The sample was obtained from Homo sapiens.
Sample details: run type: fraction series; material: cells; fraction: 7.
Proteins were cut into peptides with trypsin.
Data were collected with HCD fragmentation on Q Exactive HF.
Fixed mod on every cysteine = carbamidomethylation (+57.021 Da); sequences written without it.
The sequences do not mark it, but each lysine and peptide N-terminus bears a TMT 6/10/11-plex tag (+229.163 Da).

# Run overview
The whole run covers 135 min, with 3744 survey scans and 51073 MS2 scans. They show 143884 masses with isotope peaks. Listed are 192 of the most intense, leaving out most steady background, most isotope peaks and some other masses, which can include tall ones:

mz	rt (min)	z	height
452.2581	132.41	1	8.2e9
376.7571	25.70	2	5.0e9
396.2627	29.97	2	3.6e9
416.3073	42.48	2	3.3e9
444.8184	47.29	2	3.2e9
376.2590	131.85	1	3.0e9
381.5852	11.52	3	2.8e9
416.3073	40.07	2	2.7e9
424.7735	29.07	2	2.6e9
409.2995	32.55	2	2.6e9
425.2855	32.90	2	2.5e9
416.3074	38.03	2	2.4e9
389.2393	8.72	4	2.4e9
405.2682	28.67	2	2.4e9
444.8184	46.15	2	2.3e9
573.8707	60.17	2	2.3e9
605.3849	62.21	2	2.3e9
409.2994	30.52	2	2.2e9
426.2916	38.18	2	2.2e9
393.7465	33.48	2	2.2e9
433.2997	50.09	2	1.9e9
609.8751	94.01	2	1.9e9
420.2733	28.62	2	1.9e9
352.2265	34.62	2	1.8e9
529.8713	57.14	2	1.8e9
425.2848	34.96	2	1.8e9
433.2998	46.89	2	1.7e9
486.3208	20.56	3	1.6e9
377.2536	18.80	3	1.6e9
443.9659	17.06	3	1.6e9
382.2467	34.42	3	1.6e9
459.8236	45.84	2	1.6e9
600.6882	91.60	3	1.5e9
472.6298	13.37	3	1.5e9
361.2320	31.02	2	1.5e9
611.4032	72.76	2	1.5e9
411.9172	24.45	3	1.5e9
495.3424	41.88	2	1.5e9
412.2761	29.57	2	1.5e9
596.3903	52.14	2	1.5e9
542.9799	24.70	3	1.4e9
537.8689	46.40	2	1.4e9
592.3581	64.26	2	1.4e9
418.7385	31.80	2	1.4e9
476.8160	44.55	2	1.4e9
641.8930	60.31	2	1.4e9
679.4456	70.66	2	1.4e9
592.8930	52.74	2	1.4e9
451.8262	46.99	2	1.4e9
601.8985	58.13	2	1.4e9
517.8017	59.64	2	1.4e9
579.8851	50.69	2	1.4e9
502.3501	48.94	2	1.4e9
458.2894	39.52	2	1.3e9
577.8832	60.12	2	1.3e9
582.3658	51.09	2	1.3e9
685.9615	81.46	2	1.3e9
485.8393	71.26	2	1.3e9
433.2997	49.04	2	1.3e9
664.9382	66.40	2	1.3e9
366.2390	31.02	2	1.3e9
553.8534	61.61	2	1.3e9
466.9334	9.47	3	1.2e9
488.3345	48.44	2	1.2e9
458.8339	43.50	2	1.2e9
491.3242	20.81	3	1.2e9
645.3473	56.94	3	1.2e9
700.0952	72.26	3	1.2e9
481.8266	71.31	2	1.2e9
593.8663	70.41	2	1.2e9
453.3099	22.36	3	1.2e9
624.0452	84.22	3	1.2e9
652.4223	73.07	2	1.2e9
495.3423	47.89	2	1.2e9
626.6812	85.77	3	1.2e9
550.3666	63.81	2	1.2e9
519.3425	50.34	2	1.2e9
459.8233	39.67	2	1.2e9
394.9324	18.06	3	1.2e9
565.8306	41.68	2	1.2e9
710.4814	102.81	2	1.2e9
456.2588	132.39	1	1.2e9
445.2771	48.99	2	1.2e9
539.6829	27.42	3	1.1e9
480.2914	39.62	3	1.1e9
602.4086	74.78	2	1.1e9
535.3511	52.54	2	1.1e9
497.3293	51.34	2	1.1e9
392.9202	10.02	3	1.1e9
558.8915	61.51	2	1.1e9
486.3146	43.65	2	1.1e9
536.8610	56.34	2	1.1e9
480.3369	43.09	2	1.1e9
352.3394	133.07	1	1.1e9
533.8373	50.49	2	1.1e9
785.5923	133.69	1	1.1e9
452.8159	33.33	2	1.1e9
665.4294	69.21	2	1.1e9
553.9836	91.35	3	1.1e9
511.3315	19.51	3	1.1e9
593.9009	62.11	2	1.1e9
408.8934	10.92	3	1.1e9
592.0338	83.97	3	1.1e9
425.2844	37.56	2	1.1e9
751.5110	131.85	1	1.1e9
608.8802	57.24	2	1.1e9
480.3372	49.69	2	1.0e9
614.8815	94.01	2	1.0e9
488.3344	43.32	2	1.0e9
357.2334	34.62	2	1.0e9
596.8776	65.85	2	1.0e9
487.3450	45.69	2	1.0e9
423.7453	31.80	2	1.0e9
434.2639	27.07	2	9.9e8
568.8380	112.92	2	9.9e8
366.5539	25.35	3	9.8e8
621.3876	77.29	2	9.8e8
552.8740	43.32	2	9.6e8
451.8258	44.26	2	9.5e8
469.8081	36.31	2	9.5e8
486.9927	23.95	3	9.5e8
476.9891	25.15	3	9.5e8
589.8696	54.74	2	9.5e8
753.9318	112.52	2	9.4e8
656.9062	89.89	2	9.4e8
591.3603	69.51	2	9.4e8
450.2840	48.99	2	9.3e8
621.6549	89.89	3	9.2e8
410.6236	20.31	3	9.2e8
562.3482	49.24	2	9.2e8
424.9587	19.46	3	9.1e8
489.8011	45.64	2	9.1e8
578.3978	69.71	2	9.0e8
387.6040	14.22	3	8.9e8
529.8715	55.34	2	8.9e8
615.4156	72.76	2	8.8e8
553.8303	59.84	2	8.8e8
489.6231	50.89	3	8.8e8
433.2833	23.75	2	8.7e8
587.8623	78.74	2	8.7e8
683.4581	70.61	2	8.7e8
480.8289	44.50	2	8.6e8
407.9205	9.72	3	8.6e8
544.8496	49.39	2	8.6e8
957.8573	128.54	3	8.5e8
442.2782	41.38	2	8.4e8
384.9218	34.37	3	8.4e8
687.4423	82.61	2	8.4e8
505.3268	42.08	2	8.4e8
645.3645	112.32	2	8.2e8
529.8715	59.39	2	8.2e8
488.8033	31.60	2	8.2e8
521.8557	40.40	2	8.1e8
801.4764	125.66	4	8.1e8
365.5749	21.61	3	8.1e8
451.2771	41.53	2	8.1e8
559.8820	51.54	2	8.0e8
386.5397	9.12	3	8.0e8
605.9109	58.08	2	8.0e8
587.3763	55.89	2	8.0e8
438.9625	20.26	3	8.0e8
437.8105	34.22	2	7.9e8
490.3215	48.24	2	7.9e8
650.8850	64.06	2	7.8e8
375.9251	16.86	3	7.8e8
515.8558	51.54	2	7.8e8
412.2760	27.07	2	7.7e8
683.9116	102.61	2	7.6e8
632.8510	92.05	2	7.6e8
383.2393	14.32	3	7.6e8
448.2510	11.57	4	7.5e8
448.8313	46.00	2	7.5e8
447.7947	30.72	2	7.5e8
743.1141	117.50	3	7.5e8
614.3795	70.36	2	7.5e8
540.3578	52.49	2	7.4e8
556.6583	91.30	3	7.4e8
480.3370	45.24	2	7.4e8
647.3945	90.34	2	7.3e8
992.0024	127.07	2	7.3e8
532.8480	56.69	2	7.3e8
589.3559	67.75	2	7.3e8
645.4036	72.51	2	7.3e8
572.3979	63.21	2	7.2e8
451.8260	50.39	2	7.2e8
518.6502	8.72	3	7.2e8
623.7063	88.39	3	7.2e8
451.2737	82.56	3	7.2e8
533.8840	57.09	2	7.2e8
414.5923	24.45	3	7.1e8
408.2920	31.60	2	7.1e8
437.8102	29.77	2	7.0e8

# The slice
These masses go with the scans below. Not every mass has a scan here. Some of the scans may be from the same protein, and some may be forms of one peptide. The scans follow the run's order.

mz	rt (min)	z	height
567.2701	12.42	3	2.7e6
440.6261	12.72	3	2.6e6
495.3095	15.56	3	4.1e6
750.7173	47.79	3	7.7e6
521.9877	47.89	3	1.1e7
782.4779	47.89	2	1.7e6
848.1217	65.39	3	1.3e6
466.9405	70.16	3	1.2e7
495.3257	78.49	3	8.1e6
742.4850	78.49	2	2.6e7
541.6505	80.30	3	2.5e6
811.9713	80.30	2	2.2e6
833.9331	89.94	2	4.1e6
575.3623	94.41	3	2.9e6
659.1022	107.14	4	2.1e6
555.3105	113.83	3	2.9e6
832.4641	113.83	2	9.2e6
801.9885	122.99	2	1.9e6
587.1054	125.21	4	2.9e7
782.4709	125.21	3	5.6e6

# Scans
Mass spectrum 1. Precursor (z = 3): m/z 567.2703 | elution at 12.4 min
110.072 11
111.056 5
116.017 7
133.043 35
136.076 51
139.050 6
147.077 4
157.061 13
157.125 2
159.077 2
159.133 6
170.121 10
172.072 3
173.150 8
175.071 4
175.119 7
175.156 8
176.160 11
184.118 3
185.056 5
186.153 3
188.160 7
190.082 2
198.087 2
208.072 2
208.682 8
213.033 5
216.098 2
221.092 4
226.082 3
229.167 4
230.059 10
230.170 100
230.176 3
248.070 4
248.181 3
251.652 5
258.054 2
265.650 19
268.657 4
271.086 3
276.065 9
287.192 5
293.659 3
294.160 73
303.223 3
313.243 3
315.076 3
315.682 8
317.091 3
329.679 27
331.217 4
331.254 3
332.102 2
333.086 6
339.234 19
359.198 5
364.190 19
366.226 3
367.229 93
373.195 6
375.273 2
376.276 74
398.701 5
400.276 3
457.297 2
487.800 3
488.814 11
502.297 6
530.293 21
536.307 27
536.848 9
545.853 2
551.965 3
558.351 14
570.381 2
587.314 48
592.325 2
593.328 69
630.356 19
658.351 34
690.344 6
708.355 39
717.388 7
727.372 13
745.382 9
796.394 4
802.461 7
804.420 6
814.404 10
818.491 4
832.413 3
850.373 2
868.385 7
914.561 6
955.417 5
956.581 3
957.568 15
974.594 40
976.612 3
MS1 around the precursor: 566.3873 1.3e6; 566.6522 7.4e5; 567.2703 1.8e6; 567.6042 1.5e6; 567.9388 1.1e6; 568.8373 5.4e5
Leading candidate: HYGASSCDGCK
Confidence in the match: 99%
Other possibilities: none in contention
Protein: Hepatocyte nuclear factor 4-alpha (HNF4A, P41235) (or a close relative)
Ions assigned: 110.072: Imm-H, 133.043: Imm-C(cam), 136.076: Imm-Y, 147.077: internal SS-28, 157.061: internal SS-18, 159.077: internal AS, 175.071: internal SS, 184.118: b1^2+, 198.087: internal GAS-18, 216.098: internal GAS, 221.092: internal YG, 230.059: internal SC-18, 230.170: tag ion, 248.070: internal SC, 265.650: b2^2+, 268.657: y2^2+, 276.065: internal CD, 294.160: b3^2+, 329.679: b4^2+, 333.086: internal CDG, 339.234: a1, 364.190: b5-18^2+, 367.229: b1, 373.195: b5^2+, 376.276: y1, 502.297: a2, 530.293: b2, 536.307: y2, 587.314: b3, 593.328: y3, 630.356: a4, 658.351: b4, 690.344: y4-18, 708.355: y4, 717.388: a5, 727.372: b5-18, 745.382: b5, 804.420: a6, 814.404: b6-18, 832.413: b6, 850.373: y5-18, 868.385: y5, 955.417: y6

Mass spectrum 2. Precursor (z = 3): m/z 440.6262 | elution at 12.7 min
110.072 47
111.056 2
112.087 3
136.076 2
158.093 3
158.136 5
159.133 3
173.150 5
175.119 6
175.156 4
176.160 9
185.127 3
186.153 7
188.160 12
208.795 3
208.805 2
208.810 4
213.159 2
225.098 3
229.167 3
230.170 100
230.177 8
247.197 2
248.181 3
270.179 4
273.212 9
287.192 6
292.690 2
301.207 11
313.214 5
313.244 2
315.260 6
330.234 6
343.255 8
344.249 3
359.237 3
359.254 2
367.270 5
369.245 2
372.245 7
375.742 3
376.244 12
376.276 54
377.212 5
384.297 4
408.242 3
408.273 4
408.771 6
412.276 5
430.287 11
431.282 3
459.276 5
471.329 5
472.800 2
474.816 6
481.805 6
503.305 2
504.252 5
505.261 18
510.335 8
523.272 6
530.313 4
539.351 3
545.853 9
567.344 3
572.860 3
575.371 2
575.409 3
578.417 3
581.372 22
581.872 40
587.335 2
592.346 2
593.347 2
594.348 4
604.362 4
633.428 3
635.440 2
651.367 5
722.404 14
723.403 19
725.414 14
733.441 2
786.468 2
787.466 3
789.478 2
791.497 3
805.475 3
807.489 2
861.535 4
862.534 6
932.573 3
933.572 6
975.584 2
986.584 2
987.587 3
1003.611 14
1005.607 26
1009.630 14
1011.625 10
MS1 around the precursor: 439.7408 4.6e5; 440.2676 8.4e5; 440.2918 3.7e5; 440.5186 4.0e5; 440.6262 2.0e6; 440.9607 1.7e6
Leading candidate: AASAGKK
Confidence in the match: 99%
Other possibilities: none in contention
Protein: Diacylglycerol O-acyltransferase 1 (DGAT1, O75907)
Ions assigned: 230.170: tag ion, 273.212: a1, 301.207: b1, 344.249: a2, 367.270: y2^2+, 372.245: b2, 376.276: y1, 431.282: a3, 459.276: b3, 472.800: b6^2+, 474.816: y5^2+, 510.335: y6^2+, 530.313: b4, 587.335: b5

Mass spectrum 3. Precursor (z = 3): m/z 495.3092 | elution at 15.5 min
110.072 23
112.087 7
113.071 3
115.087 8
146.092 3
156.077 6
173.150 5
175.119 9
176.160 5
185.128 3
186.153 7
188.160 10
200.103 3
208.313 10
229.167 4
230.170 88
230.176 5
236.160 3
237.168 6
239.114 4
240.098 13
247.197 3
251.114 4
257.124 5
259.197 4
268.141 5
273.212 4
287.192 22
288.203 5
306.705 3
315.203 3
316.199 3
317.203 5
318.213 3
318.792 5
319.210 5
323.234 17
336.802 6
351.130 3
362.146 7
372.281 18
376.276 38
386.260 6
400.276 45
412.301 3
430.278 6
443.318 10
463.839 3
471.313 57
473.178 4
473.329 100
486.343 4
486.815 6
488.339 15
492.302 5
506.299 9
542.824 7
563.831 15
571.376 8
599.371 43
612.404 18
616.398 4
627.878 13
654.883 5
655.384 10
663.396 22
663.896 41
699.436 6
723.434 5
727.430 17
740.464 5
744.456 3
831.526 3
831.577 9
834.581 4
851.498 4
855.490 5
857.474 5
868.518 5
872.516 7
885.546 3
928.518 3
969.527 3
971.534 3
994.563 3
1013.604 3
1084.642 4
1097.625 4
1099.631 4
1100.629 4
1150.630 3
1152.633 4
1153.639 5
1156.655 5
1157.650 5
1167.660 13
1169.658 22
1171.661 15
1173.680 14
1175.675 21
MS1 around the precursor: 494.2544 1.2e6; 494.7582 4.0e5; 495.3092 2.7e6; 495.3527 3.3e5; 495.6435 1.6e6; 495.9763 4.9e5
Leading candidate: GLAQQQRPK
Confidence in the match: 99%
Other possibilities: none in contention
Protein: Cyclin-A2 (CCNA2, P20248)
Ions assigned: 112.087: Imm-R-17, 230.170: tag ion, 237.168: y2^2+, 259.197: a1, 287.192: b1, 306.705: y3-17^2+, 372.281: a2, 376.276: y1, 400.276: b2, 443.318: a3, 471.313: b3, 473.329: y2, 506.299: b7^2+, 542.824: y7^2+, 571.376: a4, 599.371: b4, 612.404: y3-17, 699.436: a5, 727.430: b5, 740.464: y4-17, 855.490: b6, 868.518: y5-17, 885.546: y5, 994.563: b7-17, 1013.604: y6, 1084.642: y7

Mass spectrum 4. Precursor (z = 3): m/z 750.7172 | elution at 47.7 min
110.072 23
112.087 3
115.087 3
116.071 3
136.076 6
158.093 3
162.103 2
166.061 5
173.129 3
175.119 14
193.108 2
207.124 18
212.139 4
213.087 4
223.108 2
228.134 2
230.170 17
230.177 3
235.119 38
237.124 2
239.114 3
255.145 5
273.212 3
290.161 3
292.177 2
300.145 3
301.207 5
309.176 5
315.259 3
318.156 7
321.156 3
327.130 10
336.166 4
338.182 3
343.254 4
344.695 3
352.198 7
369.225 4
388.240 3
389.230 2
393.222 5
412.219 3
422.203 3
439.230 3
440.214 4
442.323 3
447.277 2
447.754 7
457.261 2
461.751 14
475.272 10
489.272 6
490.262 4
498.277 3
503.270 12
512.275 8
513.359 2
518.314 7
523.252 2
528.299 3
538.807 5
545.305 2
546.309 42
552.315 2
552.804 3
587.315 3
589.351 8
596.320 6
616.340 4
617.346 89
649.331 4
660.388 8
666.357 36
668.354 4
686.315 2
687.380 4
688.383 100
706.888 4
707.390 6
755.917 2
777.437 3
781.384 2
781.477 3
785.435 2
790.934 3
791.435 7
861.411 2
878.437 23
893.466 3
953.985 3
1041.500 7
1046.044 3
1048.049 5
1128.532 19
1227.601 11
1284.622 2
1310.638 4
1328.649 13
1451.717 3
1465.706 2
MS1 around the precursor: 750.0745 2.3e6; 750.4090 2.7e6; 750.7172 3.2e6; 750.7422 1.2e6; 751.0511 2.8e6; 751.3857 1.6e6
Leading candidate: ASSAAAPHTVSYPDNLTYR
Confidence in the match: 99%
Other possibilities: none in contention
Protein: Diacylglycerol O-acyltransferase 1 (DGAT1, O75907)
Ions assigned: 110.072: Imm-H, 112.087: Imm-R-17, 136.076: Imm-Y, 158.093: y1-17, 175.119: y1, 207.124: internal PH-28, 213.087: internal PD, 228.134: internal NL, 230.170: tag ion, 235.119: internal PH, 239.114: internal HT, 273.212: a1, 301.207: b1, 318.156: internal PHT-18, 321.156: y2-17, 327.130: internal PDN, 336.166: internal PHT, 338.182: y2, 388.240: b2, 422.203: y3-17, 439.230: y3, 440.214: internal PDNL, 447.277: a3, 457.261: b3-18, 461.751: b8^2+, 475.272: b3, 503.270: b9-18^2+, 512.275: b9^2+, 518.314: a4, 528.299: b4-18, 546.309: b4, 552.315: y4, 552.804: b10-18^2+, 589.351: a5, 596.320: b11-18^2+, 617.346: b5, 649.331: y5-17, 660.388: a6, 666.357: y5, 688.383: b6, 781.384: y6, 785.435: b7, 861.411: y7-17, 878.437: y7, 1041.500: y8, 1128.532: y9, 1227.601: y10, 1310.638: y11-18, 1328.649: y11, 1465.706: y12

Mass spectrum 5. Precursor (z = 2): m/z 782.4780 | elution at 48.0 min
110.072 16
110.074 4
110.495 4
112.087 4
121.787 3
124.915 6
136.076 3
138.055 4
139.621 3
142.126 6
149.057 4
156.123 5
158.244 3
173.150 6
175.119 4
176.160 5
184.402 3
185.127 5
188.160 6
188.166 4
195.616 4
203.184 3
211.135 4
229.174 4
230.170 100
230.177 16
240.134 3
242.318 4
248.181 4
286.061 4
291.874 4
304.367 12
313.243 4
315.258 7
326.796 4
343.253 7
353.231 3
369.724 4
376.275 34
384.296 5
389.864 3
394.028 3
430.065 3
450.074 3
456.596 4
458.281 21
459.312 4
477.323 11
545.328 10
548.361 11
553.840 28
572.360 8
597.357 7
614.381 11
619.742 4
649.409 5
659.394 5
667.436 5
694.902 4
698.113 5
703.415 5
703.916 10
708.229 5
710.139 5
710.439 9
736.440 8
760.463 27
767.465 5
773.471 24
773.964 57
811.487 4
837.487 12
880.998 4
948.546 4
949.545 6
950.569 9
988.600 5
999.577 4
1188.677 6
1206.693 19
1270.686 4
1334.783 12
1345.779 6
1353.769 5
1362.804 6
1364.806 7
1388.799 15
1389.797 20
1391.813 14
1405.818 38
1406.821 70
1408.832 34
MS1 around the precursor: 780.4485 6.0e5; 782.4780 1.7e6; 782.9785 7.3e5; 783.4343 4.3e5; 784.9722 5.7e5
Leading candidate: LDRLTSTATK
Confidence in the match: 99%
Other possibilities: none in contention
Protein: Prolyl 4-hydroxylase subunit alpha-1 (P4HA1, P13674)
Ions assigned: 112.087: Imm-R-17, 230.170: tag ion, 315.258: a1, 343.253: b1, 376.275: y1, 458.281: b2, 459.312: y2-18, 477.323: y2, 545.328: y8-17^2+, 548.361: y3, 553.840: y8^2+, 597.357: b3-17, 614.381: b3, 649.409: y4, 710.439: b4-17, 736.440: y5, 773.471: parent-18^2+, 773.964: parent-17^2+, 811.487: b5-17, 837.487: y6, 950.569: y7, 1188.677: b9

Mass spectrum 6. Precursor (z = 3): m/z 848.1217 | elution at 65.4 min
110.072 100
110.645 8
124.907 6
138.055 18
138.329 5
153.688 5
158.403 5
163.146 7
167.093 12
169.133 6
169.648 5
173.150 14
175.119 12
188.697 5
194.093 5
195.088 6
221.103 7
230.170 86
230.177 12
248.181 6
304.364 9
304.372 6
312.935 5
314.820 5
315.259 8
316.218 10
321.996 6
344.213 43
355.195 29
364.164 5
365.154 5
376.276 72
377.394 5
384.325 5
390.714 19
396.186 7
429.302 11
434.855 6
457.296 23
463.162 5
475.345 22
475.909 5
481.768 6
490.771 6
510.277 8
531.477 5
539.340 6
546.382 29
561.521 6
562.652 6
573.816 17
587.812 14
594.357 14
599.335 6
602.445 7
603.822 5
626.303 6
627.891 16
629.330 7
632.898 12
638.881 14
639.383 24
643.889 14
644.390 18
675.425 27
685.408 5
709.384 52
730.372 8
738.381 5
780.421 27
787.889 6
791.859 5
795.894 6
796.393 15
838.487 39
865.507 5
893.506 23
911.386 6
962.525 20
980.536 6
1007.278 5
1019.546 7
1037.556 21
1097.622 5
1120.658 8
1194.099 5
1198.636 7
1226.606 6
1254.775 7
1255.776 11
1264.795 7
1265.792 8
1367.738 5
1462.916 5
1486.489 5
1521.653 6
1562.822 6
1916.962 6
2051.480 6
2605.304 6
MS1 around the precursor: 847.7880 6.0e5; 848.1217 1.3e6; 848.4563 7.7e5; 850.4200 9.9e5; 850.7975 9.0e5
Leading candidate: NLHDALSGHTSNNIYEAVK picked at isotope +1
Confidence in the match: 99%
Other possibilities: none in contention
Protein: Elongator complex protein 3 (ELP3, Q9H9T3)
Ions assigned: 110.072: Imm-H, 167.093: internal GH-28, 195.088: internal GH, 230.170: tag ion, 316.218: a1, 344.213: b1, 355.195: b4^2+, 376.276: y1, 390.714: b5^2+, 429.302: a2, 457.296: b2, 475.345: y2, 481.768: b7-18^2+, 490.771: b7^2+, 510.277: b8-18^2+, 546.382: y3, 587.812: b9^2+, 594.357: b3, 629.330: b10-18^2+, 675.425: y4, 709.384: b4, 780.421: b5, 795.894: b13^2+, 796.393: b13^2+ M+1, 838.487: y5, 865.507: a6, 893.506: b6, 962.525: b7-18, 980.536: b7, 1019.546: b8-18, 1037.556: b8, 1367.738: y10

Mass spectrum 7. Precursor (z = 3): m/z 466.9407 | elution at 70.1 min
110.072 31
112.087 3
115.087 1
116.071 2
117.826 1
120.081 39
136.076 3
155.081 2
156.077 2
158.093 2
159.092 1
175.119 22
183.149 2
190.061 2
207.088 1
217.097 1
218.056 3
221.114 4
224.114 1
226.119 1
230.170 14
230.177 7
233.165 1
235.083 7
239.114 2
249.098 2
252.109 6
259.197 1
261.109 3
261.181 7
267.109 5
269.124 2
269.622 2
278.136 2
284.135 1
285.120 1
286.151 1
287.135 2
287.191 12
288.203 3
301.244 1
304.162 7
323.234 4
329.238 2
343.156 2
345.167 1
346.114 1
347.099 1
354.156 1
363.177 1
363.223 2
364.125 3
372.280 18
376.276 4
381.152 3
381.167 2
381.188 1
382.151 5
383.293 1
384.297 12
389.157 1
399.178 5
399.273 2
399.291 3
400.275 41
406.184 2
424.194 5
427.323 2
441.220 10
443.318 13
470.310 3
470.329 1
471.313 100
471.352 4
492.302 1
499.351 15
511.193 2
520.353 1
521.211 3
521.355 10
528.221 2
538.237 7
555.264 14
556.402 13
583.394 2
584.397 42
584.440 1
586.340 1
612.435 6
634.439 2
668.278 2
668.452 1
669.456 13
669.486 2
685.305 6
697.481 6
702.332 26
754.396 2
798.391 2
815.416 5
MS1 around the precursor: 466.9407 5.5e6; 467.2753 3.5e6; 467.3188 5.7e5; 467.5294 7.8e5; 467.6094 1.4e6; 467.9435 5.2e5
Leading candidate: GIALIFNHER
Confidence in the match: 99%
Other possibilities: none in contention
Protein: Caspase-6 (CASP6, P55212)
Ions assigned: 110.072: Imm-H, 112.087: Imm-R-17, 120.081: Imm-F, 158.093: y1-17, 175.119: y1, 221.114: y3^2+, 224.114: internal NH-28, 230.170: tag ion, 239.114: internal HE-28, 249.098: internal HE-18, 252.109: internal NH, 259.197: a1, 267.109: internal HE, 269.622: y4-17^2+, 278.136: y4^2+, 286.151: y2-18, 287.135: y2-17, 287.191: b1, 304.162: y2, 343.156: y5-17^2+, 372.280: a2, 381.152: internal NHE, 399.178: internal FNH, 400.275: b2, 424.194: y3-17, 441.220: y3, 443.318: a3, 471.313: b3, 528.221: internal FNHE, 538.237: y4-17, 555.264: y4, 556.402: a4, 584.397: b4, 669.486: a5, 685.305: y5-17, 697.481: b5, 702.332: y5, 798.391: y6-17, 815.416: y6

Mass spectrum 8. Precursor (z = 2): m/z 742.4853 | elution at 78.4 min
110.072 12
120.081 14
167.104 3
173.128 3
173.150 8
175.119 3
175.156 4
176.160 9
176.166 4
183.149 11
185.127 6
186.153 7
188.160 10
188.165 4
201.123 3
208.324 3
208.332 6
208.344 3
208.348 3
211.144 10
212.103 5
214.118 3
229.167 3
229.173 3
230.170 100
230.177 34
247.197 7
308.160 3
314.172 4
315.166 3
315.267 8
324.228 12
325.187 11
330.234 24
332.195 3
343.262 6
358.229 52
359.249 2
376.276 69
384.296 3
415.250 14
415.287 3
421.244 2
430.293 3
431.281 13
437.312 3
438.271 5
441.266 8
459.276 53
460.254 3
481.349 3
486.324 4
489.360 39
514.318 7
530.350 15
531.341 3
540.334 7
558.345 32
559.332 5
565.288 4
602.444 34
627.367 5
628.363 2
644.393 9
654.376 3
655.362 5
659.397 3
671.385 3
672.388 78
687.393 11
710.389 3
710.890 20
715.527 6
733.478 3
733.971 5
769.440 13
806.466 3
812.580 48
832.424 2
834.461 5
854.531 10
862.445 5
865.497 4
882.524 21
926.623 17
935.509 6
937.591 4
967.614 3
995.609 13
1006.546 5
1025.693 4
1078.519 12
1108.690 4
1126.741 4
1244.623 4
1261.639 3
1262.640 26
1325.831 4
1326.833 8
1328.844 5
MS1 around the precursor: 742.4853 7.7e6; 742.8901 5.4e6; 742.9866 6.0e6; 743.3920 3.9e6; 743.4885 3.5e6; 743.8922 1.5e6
Leading candidate: QTVNPILIK
Confidence in the match: 99%
Other possibilities: none in contention
Protein: Sulfate transporter (SLC26A2, P50443)
Ions assigned: 173.128: internal TV-28, 183.149: internal PI-28, 201.123: internal TV, 211.144: internal PI, 212.103: internal NP, 214.118: internal VN, 230.170: tag ion, 315.166: internal TVN, 324.228: internal PIL, 325.187: internal NPI, 330.234: a1, 358.229: b1, 359.249: y1-17, 376.276: y1, 431.281: a2, 437.312: internal PILI, 438.271: internal NPIL, 441.266: b2-18, 459.276: b2, 489.360: y2, 530.350: a3, 540.334: b3-18, 558.345: b3, 602.444: y3, 644.393: a4, 654.376: b4-18, 655.362: b4-17, 672.388: b4, 715.527: y4, 733.478: parent-18^2+, 733.971: parent-17^2+, 769.440: b5, 812.580: y5, 854.531: a6, 865.497: b6-17, 882.524: b6, 926.623: y6, 967.614: a7, 995.609: b7, 1025.693: y7, 1108.690: b8, 1126.741: y8

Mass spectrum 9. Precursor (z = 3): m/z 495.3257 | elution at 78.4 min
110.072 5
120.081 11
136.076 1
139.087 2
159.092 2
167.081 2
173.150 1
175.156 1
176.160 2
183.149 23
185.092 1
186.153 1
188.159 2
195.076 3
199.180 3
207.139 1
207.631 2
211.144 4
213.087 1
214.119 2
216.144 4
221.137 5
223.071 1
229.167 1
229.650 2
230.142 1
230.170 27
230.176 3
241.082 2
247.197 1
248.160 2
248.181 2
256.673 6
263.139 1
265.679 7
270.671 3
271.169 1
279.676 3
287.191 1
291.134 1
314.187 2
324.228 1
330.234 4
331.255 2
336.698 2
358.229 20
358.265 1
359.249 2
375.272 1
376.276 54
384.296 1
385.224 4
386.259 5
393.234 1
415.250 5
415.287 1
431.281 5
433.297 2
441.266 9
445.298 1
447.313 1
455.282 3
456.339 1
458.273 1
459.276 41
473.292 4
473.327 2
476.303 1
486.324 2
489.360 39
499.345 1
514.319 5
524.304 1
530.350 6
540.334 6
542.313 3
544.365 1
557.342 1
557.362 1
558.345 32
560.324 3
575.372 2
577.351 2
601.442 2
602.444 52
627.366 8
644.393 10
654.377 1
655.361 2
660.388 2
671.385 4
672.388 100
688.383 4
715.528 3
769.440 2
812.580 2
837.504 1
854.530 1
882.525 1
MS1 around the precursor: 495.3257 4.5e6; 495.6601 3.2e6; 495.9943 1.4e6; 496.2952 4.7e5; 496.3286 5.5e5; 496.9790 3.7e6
Same neutral mass as scan 8, in a different charge state and at about the same time. Recurring here: scan 8's b4, b5, b6, y1, y2, y3, y4 and y5.
Leading candidate: QTVNPILIK
Confidence in the match: 99%
Other possibilities: none in contention
Protein: Sulfate transporter (SLC26A2, P50443)
Ions assigned: 183.149: internal PI-28, 211.144: internal PI, 214.119: internal VN, 230.170: tag ion, 324.228: internal PIL, 330.234: a1, 358.229: b1, 358.265: y4^2+, 359.249: y1-17, 376.276: y1, 431.281: a2, 441.266: b2-18, 459.276: b2, 489.360: y2, 530.350: a3, 540.334: b3-18, 558.345: b3, 602.444: y3, 644.393: a4, 654.377: b4-18, 655.361: b4-17, 672.388: b4, 715.528: y4, 769.440: b5, 812.580: y5, 854.530: a6, 882.525: b6

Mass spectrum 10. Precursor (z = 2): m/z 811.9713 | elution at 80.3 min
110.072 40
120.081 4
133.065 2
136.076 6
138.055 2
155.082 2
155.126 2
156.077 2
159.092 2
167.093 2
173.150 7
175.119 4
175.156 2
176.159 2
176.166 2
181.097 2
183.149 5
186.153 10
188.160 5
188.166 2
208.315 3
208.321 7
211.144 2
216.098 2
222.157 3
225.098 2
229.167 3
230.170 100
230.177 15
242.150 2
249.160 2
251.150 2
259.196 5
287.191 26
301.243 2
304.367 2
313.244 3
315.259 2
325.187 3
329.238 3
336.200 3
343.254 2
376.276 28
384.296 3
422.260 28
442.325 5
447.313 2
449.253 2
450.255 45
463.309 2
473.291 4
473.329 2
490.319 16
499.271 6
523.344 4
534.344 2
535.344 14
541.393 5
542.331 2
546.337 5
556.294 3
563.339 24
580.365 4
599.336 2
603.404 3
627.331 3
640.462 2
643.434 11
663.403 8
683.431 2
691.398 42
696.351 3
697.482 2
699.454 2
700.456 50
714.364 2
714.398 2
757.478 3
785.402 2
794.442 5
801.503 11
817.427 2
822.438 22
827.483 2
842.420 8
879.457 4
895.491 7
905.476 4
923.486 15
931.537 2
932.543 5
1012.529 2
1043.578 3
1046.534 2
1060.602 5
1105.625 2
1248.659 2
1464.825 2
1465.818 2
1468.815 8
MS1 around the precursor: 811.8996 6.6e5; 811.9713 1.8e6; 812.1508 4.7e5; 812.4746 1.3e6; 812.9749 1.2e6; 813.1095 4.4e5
Leading candidate: GYIQMTPLNK
Confidence in the match: 99%
Other possibilities: none in contention
Protein: Multidrug resistance-associated protein 1 (ABCC1, P33527)
Ions assigned: 136.076: Imm-Y, 183.149: internal PL-28, 211.144: internal PL, 230.170: tag ion, 242.150: internal IQ, 259.196: a1, 287.191: b1, 325.187: internal PLN, 376.276: y1, 422.260: a2, 450.255: b2, 473.291: y2-17, 490.319: y2, 535.344: a3, 563.339: b3, 603.404: y3, 663.403: a4, 683.431: y4-17, 691.398: b4, 700.456: y4, 794.442: a5, 801.503: y5, 822.438: b5, 895.491: a6, 905.476: b6-18, 923.486: b6, 932.543: y6, 1043.578: y7-17, 1060.602: y7

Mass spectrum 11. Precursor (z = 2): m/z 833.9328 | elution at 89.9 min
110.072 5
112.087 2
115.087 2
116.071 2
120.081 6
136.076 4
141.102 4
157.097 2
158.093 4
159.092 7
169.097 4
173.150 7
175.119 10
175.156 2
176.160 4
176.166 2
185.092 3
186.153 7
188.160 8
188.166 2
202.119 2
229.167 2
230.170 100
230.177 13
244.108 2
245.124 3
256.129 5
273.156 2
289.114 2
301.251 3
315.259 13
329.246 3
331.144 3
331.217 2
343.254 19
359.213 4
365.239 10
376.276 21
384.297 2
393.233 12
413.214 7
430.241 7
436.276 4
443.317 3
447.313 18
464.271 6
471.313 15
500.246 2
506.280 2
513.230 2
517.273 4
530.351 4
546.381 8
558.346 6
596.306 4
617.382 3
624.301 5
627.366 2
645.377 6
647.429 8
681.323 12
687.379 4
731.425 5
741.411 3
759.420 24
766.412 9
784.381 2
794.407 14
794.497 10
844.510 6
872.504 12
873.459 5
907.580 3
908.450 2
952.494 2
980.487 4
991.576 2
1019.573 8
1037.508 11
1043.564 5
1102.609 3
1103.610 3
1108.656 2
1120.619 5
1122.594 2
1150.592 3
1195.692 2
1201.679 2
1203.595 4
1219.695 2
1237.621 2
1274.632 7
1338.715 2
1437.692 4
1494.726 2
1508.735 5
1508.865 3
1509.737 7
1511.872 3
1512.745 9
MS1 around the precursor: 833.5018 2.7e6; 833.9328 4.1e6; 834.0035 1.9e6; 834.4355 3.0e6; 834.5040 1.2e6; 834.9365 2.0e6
Leading candidate: YACGLWGLSPASR
Confidence in the match: 99%
Other possibilities: none in contention
Protein: Isoform 6 of Splicing factor 1 (SF1, Q15637-6)
Ions assigned: 112.087: Imm-R-17, 136.076: Imm-Y, 158.093: y1-17, 159.092: Imm-W, 175.119: y1, 230.170: tag ion, 245.124: y2-17, 256.129: internal SPA, 331.144: internal CGL, 365.239: a1, 393.233: b1, 413.214: y4-17, 430.241: y4, 436.276: a2, 464.271: b2, 500.246: y5-17, 517.273: y5, 596.306: a3, 624.301: b3, 681.323: b4, 687.379: y7, 766.412: a5, 794.407: b5, 873.459: y8, 952.494: a6, 980.487: b6, 1037.508: b7, 1043.564: y10, 1122.594: a8, 1150.592: b8, 1203.595: y11, 1237.621: b9, 1274.632: y12
Probably co-isolated: LQSSNIFTVAK (2+), giving 376.276: y1, 447.313: y2, 471.313: b2, 546.381: y3, 558.346: b3, 645.377: b4, 647.429: y4, 759.420: b5, 794.497: y5, 872.504: b6, 907.580: y6, 1019.573: b7, 1108.656: y8, 1120.619: b8, 1195.692: y9, 1219.695: b9

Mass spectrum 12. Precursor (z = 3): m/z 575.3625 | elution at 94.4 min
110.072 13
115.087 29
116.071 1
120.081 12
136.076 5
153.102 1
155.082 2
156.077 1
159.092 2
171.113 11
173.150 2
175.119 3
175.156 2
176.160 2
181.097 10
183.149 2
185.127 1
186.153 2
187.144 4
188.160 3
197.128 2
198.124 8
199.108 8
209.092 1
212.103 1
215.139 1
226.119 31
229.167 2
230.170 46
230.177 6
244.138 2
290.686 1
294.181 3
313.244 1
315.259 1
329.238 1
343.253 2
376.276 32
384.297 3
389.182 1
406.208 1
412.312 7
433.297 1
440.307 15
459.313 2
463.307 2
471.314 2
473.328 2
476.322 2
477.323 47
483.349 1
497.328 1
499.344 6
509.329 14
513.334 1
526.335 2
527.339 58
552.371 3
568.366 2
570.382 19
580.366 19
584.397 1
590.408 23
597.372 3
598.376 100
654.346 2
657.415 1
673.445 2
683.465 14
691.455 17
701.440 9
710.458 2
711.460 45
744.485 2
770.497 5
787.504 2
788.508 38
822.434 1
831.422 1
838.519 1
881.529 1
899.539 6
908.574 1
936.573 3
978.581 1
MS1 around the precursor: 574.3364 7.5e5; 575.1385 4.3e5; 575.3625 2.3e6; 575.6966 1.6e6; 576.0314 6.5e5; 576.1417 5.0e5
Leading candidate: PLSAIPQPTITK
Confidence in the match: 98%
Other possibilities: none in contention
Protein: Hepatocyte nuclear factor 4-alpha (HNF4A, P41235)
Ions assigned: 171.113: internal PT-28, 181.097: internal PT-18, 185.127: internal AI, 187.144: internal TI-28, 197.128: internal TI-18, 198.124: internal PQ-28, 199.108: internal PT, 215.139: internal TI, 226.119: internal PQ, 230.170: tag ion, 376.276: y1, 412.312: a2, 440.307: b2, 459.313: y2-18, 477.323: y2, 499.344: a3, 509.329: b3-18, 527.339: b3, 570.382: a4, 580.366: b4-18, 590.408: y3, 598.376: b4, 673.445: y4-18, 683.465: a5, 691.455: y4, 711.460: b5, 770.497: y5-18, 788.508: y5, 899.539: y6-17, 908.574: a7, 936.573: b7

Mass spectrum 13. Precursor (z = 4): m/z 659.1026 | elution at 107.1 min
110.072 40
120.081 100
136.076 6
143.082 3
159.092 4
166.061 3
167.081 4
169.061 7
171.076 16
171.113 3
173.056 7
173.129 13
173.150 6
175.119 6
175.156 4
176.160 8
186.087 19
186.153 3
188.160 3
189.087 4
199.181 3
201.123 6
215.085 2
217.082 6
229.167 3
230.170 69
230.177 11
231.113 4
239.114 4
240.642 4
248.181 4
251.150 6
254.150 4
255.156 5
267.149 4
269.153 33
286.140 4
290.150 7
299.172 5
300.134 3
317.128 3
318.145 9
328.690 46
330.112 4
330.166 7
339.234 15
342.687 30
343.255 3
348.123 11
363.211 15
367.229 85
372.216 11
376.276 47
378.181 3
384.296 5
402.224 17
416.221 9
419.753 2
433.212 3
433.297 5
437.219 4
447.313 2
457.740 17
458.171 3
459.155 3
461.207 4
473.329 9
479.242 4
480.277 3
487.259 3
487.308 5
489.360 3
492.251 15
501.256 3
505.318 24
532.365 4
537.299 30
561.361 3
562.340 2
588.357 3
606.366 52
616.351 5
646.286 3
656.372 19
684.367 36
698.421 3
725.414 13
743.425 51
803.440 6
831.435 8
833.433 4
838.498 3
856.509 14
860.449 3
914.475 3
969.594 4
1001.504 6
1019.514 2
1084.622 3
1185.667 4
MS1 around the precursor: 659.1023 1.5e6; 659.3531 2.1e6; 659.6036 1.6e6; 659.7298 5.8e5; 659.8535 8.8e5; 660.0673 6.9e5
Leading candidate: HP(ox)GFFTSIGQMTDLIHTEK
Confidence in the match: 99%
Other possibilities: none in contention
Protein: Prolyl 4-hydroxylase subunit alpha-1 (P4HA1, P13674)
Ions assigned: 110.072: Imm-H, 120.081: Imm-F, 143.082: internal P(ox)G-28, 171.076: internal P(ox)G, 171.113: internal IG, 173.129: internal SI-28, 186.087: internal GQ, 189.087: internal TS, 201.123: internal SI, 217.082: internal TD, 230.170: tag ion, 239.114: internal HT, 240.642: b2^2+, 251.150: internal IH, 269.153: b3^2+, 299.172: internal IGQ, 317.128: internal GQM, 318.145: internal P(ox)GF, 330.112: internal MTD-18, 330.166: internal TDL, 339.234: a1, 342.687: b4^2+, 348.123: internal MTD, 363.211: y4-18^2+, 367.229: b1, 372.216: y4^2+, 376.276: y1, 416.221: b5^2+, 419.753: y5-18^2+, 457.740: b6-18^2+, 461.207: internal MTDL, 480.277: b2, 487.308: y2-18, 501.256: b7-18^2+, 505.318: y2, 537.299: b3, 588.357: y3-18, 606.366: y3, 656.372: a4, 684.367: b4, 725.414: y4-18, 743.425: y4, 803.440: a5, 831.435: b5, 838.498: y5-18, 856.509: y5, 914.475: b6-18, 969.594: y6, 1001.504: b7-18, 1019.514: b7, 1084.622: y7, 1185.667: y8

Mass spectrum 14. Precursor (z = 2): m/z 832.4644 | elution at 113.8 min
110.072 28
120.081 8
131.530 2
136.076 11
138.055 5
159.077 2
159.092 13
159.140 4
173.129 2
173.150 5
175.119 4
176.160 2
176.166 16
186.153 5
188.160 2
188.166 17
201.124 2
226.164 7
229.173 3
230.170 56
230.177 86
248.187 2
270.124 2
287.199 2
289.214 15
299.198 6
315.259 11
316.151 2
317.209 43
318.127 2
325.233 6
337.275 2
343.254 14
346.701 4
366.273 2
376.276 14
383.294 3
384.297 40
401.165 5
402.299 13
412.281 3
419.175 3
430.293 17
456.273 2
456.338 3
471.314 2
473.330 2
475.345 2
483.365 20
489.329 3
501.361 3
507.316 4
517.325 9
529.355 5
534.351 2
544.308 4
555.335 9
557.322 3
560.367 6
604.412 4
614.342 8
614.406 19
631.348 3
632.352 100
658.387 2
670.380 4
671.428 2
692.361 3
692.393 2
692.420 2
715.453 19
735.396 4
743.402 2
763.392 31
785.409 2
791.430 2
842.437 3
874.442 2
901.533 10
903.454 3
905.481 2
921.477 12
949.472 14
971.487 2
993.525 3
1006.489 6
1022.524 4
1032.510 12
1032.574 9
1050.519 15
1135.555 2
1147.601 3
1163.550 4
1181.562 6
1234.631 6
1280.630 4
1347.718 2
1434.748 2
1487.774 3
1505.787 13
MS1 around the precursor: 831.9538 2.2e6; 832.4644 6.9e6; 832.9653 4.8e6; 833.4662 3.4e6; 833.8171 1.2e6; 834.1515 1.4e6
Leading candidate: LSVYWDYMK picked at isotope +1
Confidence in the match: 90%
Other possibilities: none in contention
Protein: Multidrug resistance-associated protein 1 (ABCC1, P33527)
Ions assigned: 136.076: Imm-Y, 159.092: Imm-W, 230.170: tag ion, 315.259: a1, 343.254: b1, 376.276: y1, 501.361: a3, 507.316: y2, 529.355: b3, 670.380: y3, 692.420: b4, 785.409: y4, 971.487: y5, 993.525: b6

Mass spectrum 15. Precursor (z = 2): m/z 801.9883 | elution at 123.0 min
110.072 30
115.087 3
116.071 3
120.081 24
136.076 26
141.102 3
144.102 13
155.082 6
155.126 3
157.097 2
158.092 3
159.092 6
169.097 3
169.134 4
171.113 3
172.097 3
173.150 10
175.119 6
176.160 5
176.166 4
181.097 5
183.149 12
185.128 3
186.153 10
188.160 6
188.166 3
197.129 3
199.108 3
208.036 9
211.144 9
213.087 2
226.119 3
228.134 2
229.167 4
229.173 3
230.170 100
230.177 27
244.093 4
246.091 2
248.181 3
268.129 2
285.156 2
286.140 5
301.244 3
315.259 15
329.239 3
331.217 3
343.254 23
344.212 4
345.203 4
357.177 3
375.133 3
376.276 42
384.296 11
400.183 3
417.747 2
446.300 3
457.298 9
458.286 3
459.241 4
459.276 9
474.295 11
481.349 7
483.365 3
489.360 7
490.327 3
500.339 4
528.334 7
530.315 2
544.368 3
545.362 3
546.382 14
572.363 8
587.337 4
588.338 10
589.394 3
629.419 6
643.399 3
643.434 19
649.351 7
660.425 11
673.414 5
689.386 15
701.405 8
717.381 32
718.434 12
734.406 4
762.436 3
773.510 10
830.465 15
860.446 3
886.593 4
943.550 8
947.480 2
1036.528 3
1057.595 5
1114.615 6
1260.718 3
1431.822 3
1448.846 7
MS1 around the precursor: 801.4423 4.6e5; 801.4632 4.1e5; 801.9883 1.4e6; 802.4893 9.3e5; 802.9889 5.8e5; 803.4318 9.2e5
Leading candidate: LMNEILNGIK
Confidence in the match: 99%
Other possibilities: none in contention
Protein: Multidrug resistance-associated protein 1 (ABCC1, P33527)
Ions assigned: 230.170: tag ion, 285.156: internal LNG, 315.259: a1, 343.254: b1, 357.177: internal NEI, 375.133: internal MNE, 376.276: y1, 446.300: a2, 474.295: b2, 489.360: y2, 546.382: y3, 588.338: b3, 643.399: y4-17, 660.425: y4, 689.386: a4, 717.381: b4, 773.510: y5, 830.465: b5, 886.593: y6, 943.550: b6, 1057.595: b7, 1114.615: b8, 1260.718: y9

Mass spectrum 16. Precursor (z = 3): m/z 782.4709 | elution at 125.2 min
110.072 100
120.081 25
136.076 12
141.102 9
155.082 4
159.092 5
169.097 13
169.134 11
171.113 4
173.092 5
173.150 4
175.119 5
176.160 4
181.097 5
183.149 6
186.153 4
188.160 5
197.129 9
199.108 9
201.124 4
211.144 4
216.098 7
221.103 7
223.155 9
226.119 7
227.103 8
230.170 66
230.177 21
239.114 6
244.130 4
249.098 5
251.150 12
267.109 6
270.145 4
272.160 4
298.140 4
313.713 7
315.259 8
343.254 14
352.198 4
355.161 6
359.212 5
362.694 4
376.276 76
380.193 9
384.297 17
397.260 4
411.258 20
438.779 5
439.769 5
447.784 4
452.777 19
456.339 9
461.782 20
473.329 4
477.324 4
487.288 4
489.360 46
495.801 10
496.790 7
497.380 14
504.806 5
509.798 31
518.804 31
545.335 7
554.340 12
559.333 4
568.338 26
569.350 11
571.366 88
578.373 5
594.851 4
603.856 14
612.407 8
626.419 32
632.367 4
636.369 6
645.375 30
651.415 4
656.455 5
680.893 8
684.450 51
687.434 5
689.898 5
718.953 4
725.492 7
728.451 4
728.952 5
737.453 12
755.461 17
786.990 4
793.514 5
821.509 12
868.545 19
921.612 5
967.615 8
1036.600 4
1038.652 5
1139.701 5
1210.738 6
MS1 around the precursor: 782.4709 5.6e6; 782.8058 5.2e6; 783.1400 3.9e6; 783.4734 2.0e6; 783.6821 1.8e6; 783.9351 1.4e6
Leading candidate: LIDLHTNVATAVLEHIK
Confidence in the match: 99%
Other possibilities: none in contention
Protein: Sec1 family domain-containing protein 1 (SCFD1, Q8WVM8)
Ions assigned: 110.072: Imm-H, 155.082: internal AT-18, 171.113: internal VA, 173.092: internal AT, 216.098: internal TN, 221.103: internal HT-18, 223.155: internal LH-28, 226.119: internal ATA-18, 230.170: tag ion, 239.114: internal HT, 244.130: internal ATA, 249.098: internal EH-18, 251.150: internal LH, 267.109: internal EH, 272.160: internal VAT, 313.713: y3^2+, 315.259: a1, 343.254: b1, 352.198: internal LHT, 376.276: y1, 380.193: internal LEH, 411.258: b5^2+, 452.777: b6-18^2+, 456.339: b2, 461.782: b6^2+, 489.360: y2, 509.798: b7-18^2+, 518.804: b7^2+, 559.333: b8-18^2+, 568.338: b8^2+, 571.366: b3, 594.851: b9-18^2+, 603.856: b9^2+, 626.419: y3, 645.375: b10-18^2+, 656.455: a4, 680.893: b11-18^2+, 684.450: b4, 689.898: b11^2+, 737.453: y4-18, 755.461: y4, 793.514: a5, 821.509: b5, 868.545: y5, 967.615: y6, 1036.600: b7, 1038.652: y7, 1139.701: y8, 1210.738: y9

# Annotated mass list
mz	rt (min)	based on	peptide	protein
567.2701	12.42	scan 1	HYGASSCDGCK	HNF4A (or a close relative)
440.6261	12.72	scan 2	AASAGKK	DGAT1
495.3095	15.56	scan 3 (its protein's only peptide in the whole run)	GLAQQQRPK	CCNA2 (rests on one peptide)
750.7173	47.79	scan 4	ASSAAAPHTVSYPDNLTYR	DGAT1
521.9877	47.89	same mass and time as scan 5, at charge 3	LDRLTSTATK	P4HA1
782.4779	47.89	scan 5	LDRLTSTATK	P4HA1
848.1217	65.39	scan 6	NLHDALSGHTSNNIYEAVK picked at isotope +1	ELP3
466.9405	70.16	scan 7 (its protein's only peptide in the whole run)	GIALIFNHER	CASP6 (rests on one peptide)
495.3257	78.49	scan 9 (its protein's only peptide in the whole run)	QTVNPILIK	SLC26A2 (rests on one peptide)
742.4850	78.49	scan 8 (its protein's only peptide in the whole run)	QTVNPILIK	SLC26A2 (rests on one peptide)
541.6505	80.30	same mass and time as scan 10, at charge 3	GYIQMTPLNK	ABCC1
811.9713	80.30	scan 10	GYIQMTPLNK	ABCC1
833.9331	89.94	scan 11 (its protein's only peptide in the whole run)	YACGLWGLSPASR	SF1 (rests on one peptide)
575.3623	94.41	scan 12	PLSAIPQPTITK	HNF4A
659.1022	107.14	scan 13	HP(ox)GFFTSIGQMTDLIHTEK	P4HA1
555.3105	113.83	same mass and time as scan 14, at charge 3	LSVYWDYMK picked at isotope +1	ABCC1
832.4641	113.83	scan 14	LSVYWDYMK picked at isotope +1	ABCC1
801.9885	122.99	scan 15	LMNEILNGIK	ABCC1
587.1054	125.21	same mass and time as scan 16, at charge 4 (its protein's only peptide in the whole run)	LIDLHTNVATAVLEHIK	SCFD1 (rests on one peptide)
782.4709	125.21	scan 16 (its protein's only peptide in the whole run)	LIDLHTNVATAVLEHIK	SCFD1 (rests on one peptide)

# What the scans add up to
- Scans 1 and 12: 2 peptides of Hepatocyte nuclear factor 4-alpha (HNF4A, P41235). These scans cover residues 71-81 and 459-470 of its 474 residues. 1 of the peptides could also come from a close relative.
- Scans 2 and 4: 2 peptides of Diacylglycerol O-acyltransferase 1 (DGAT1, O75907). These scans cover residues 225-250 of its 488 residues.
- Scans 5 and 13: 2 peptides of Prolyl 4-hydroxylase subunit alpha-1 (P4HA1, P13674). These scans cover residues 18-36 and 63-72 of its 534 residues.
- Scans 10, 14 and 15: 3 peptides of Multidrug resistance-associated protein 1 (ABCC1, P33527). These scans cover residues 63-72, 504-513 and 960-968 of its 1531 residues.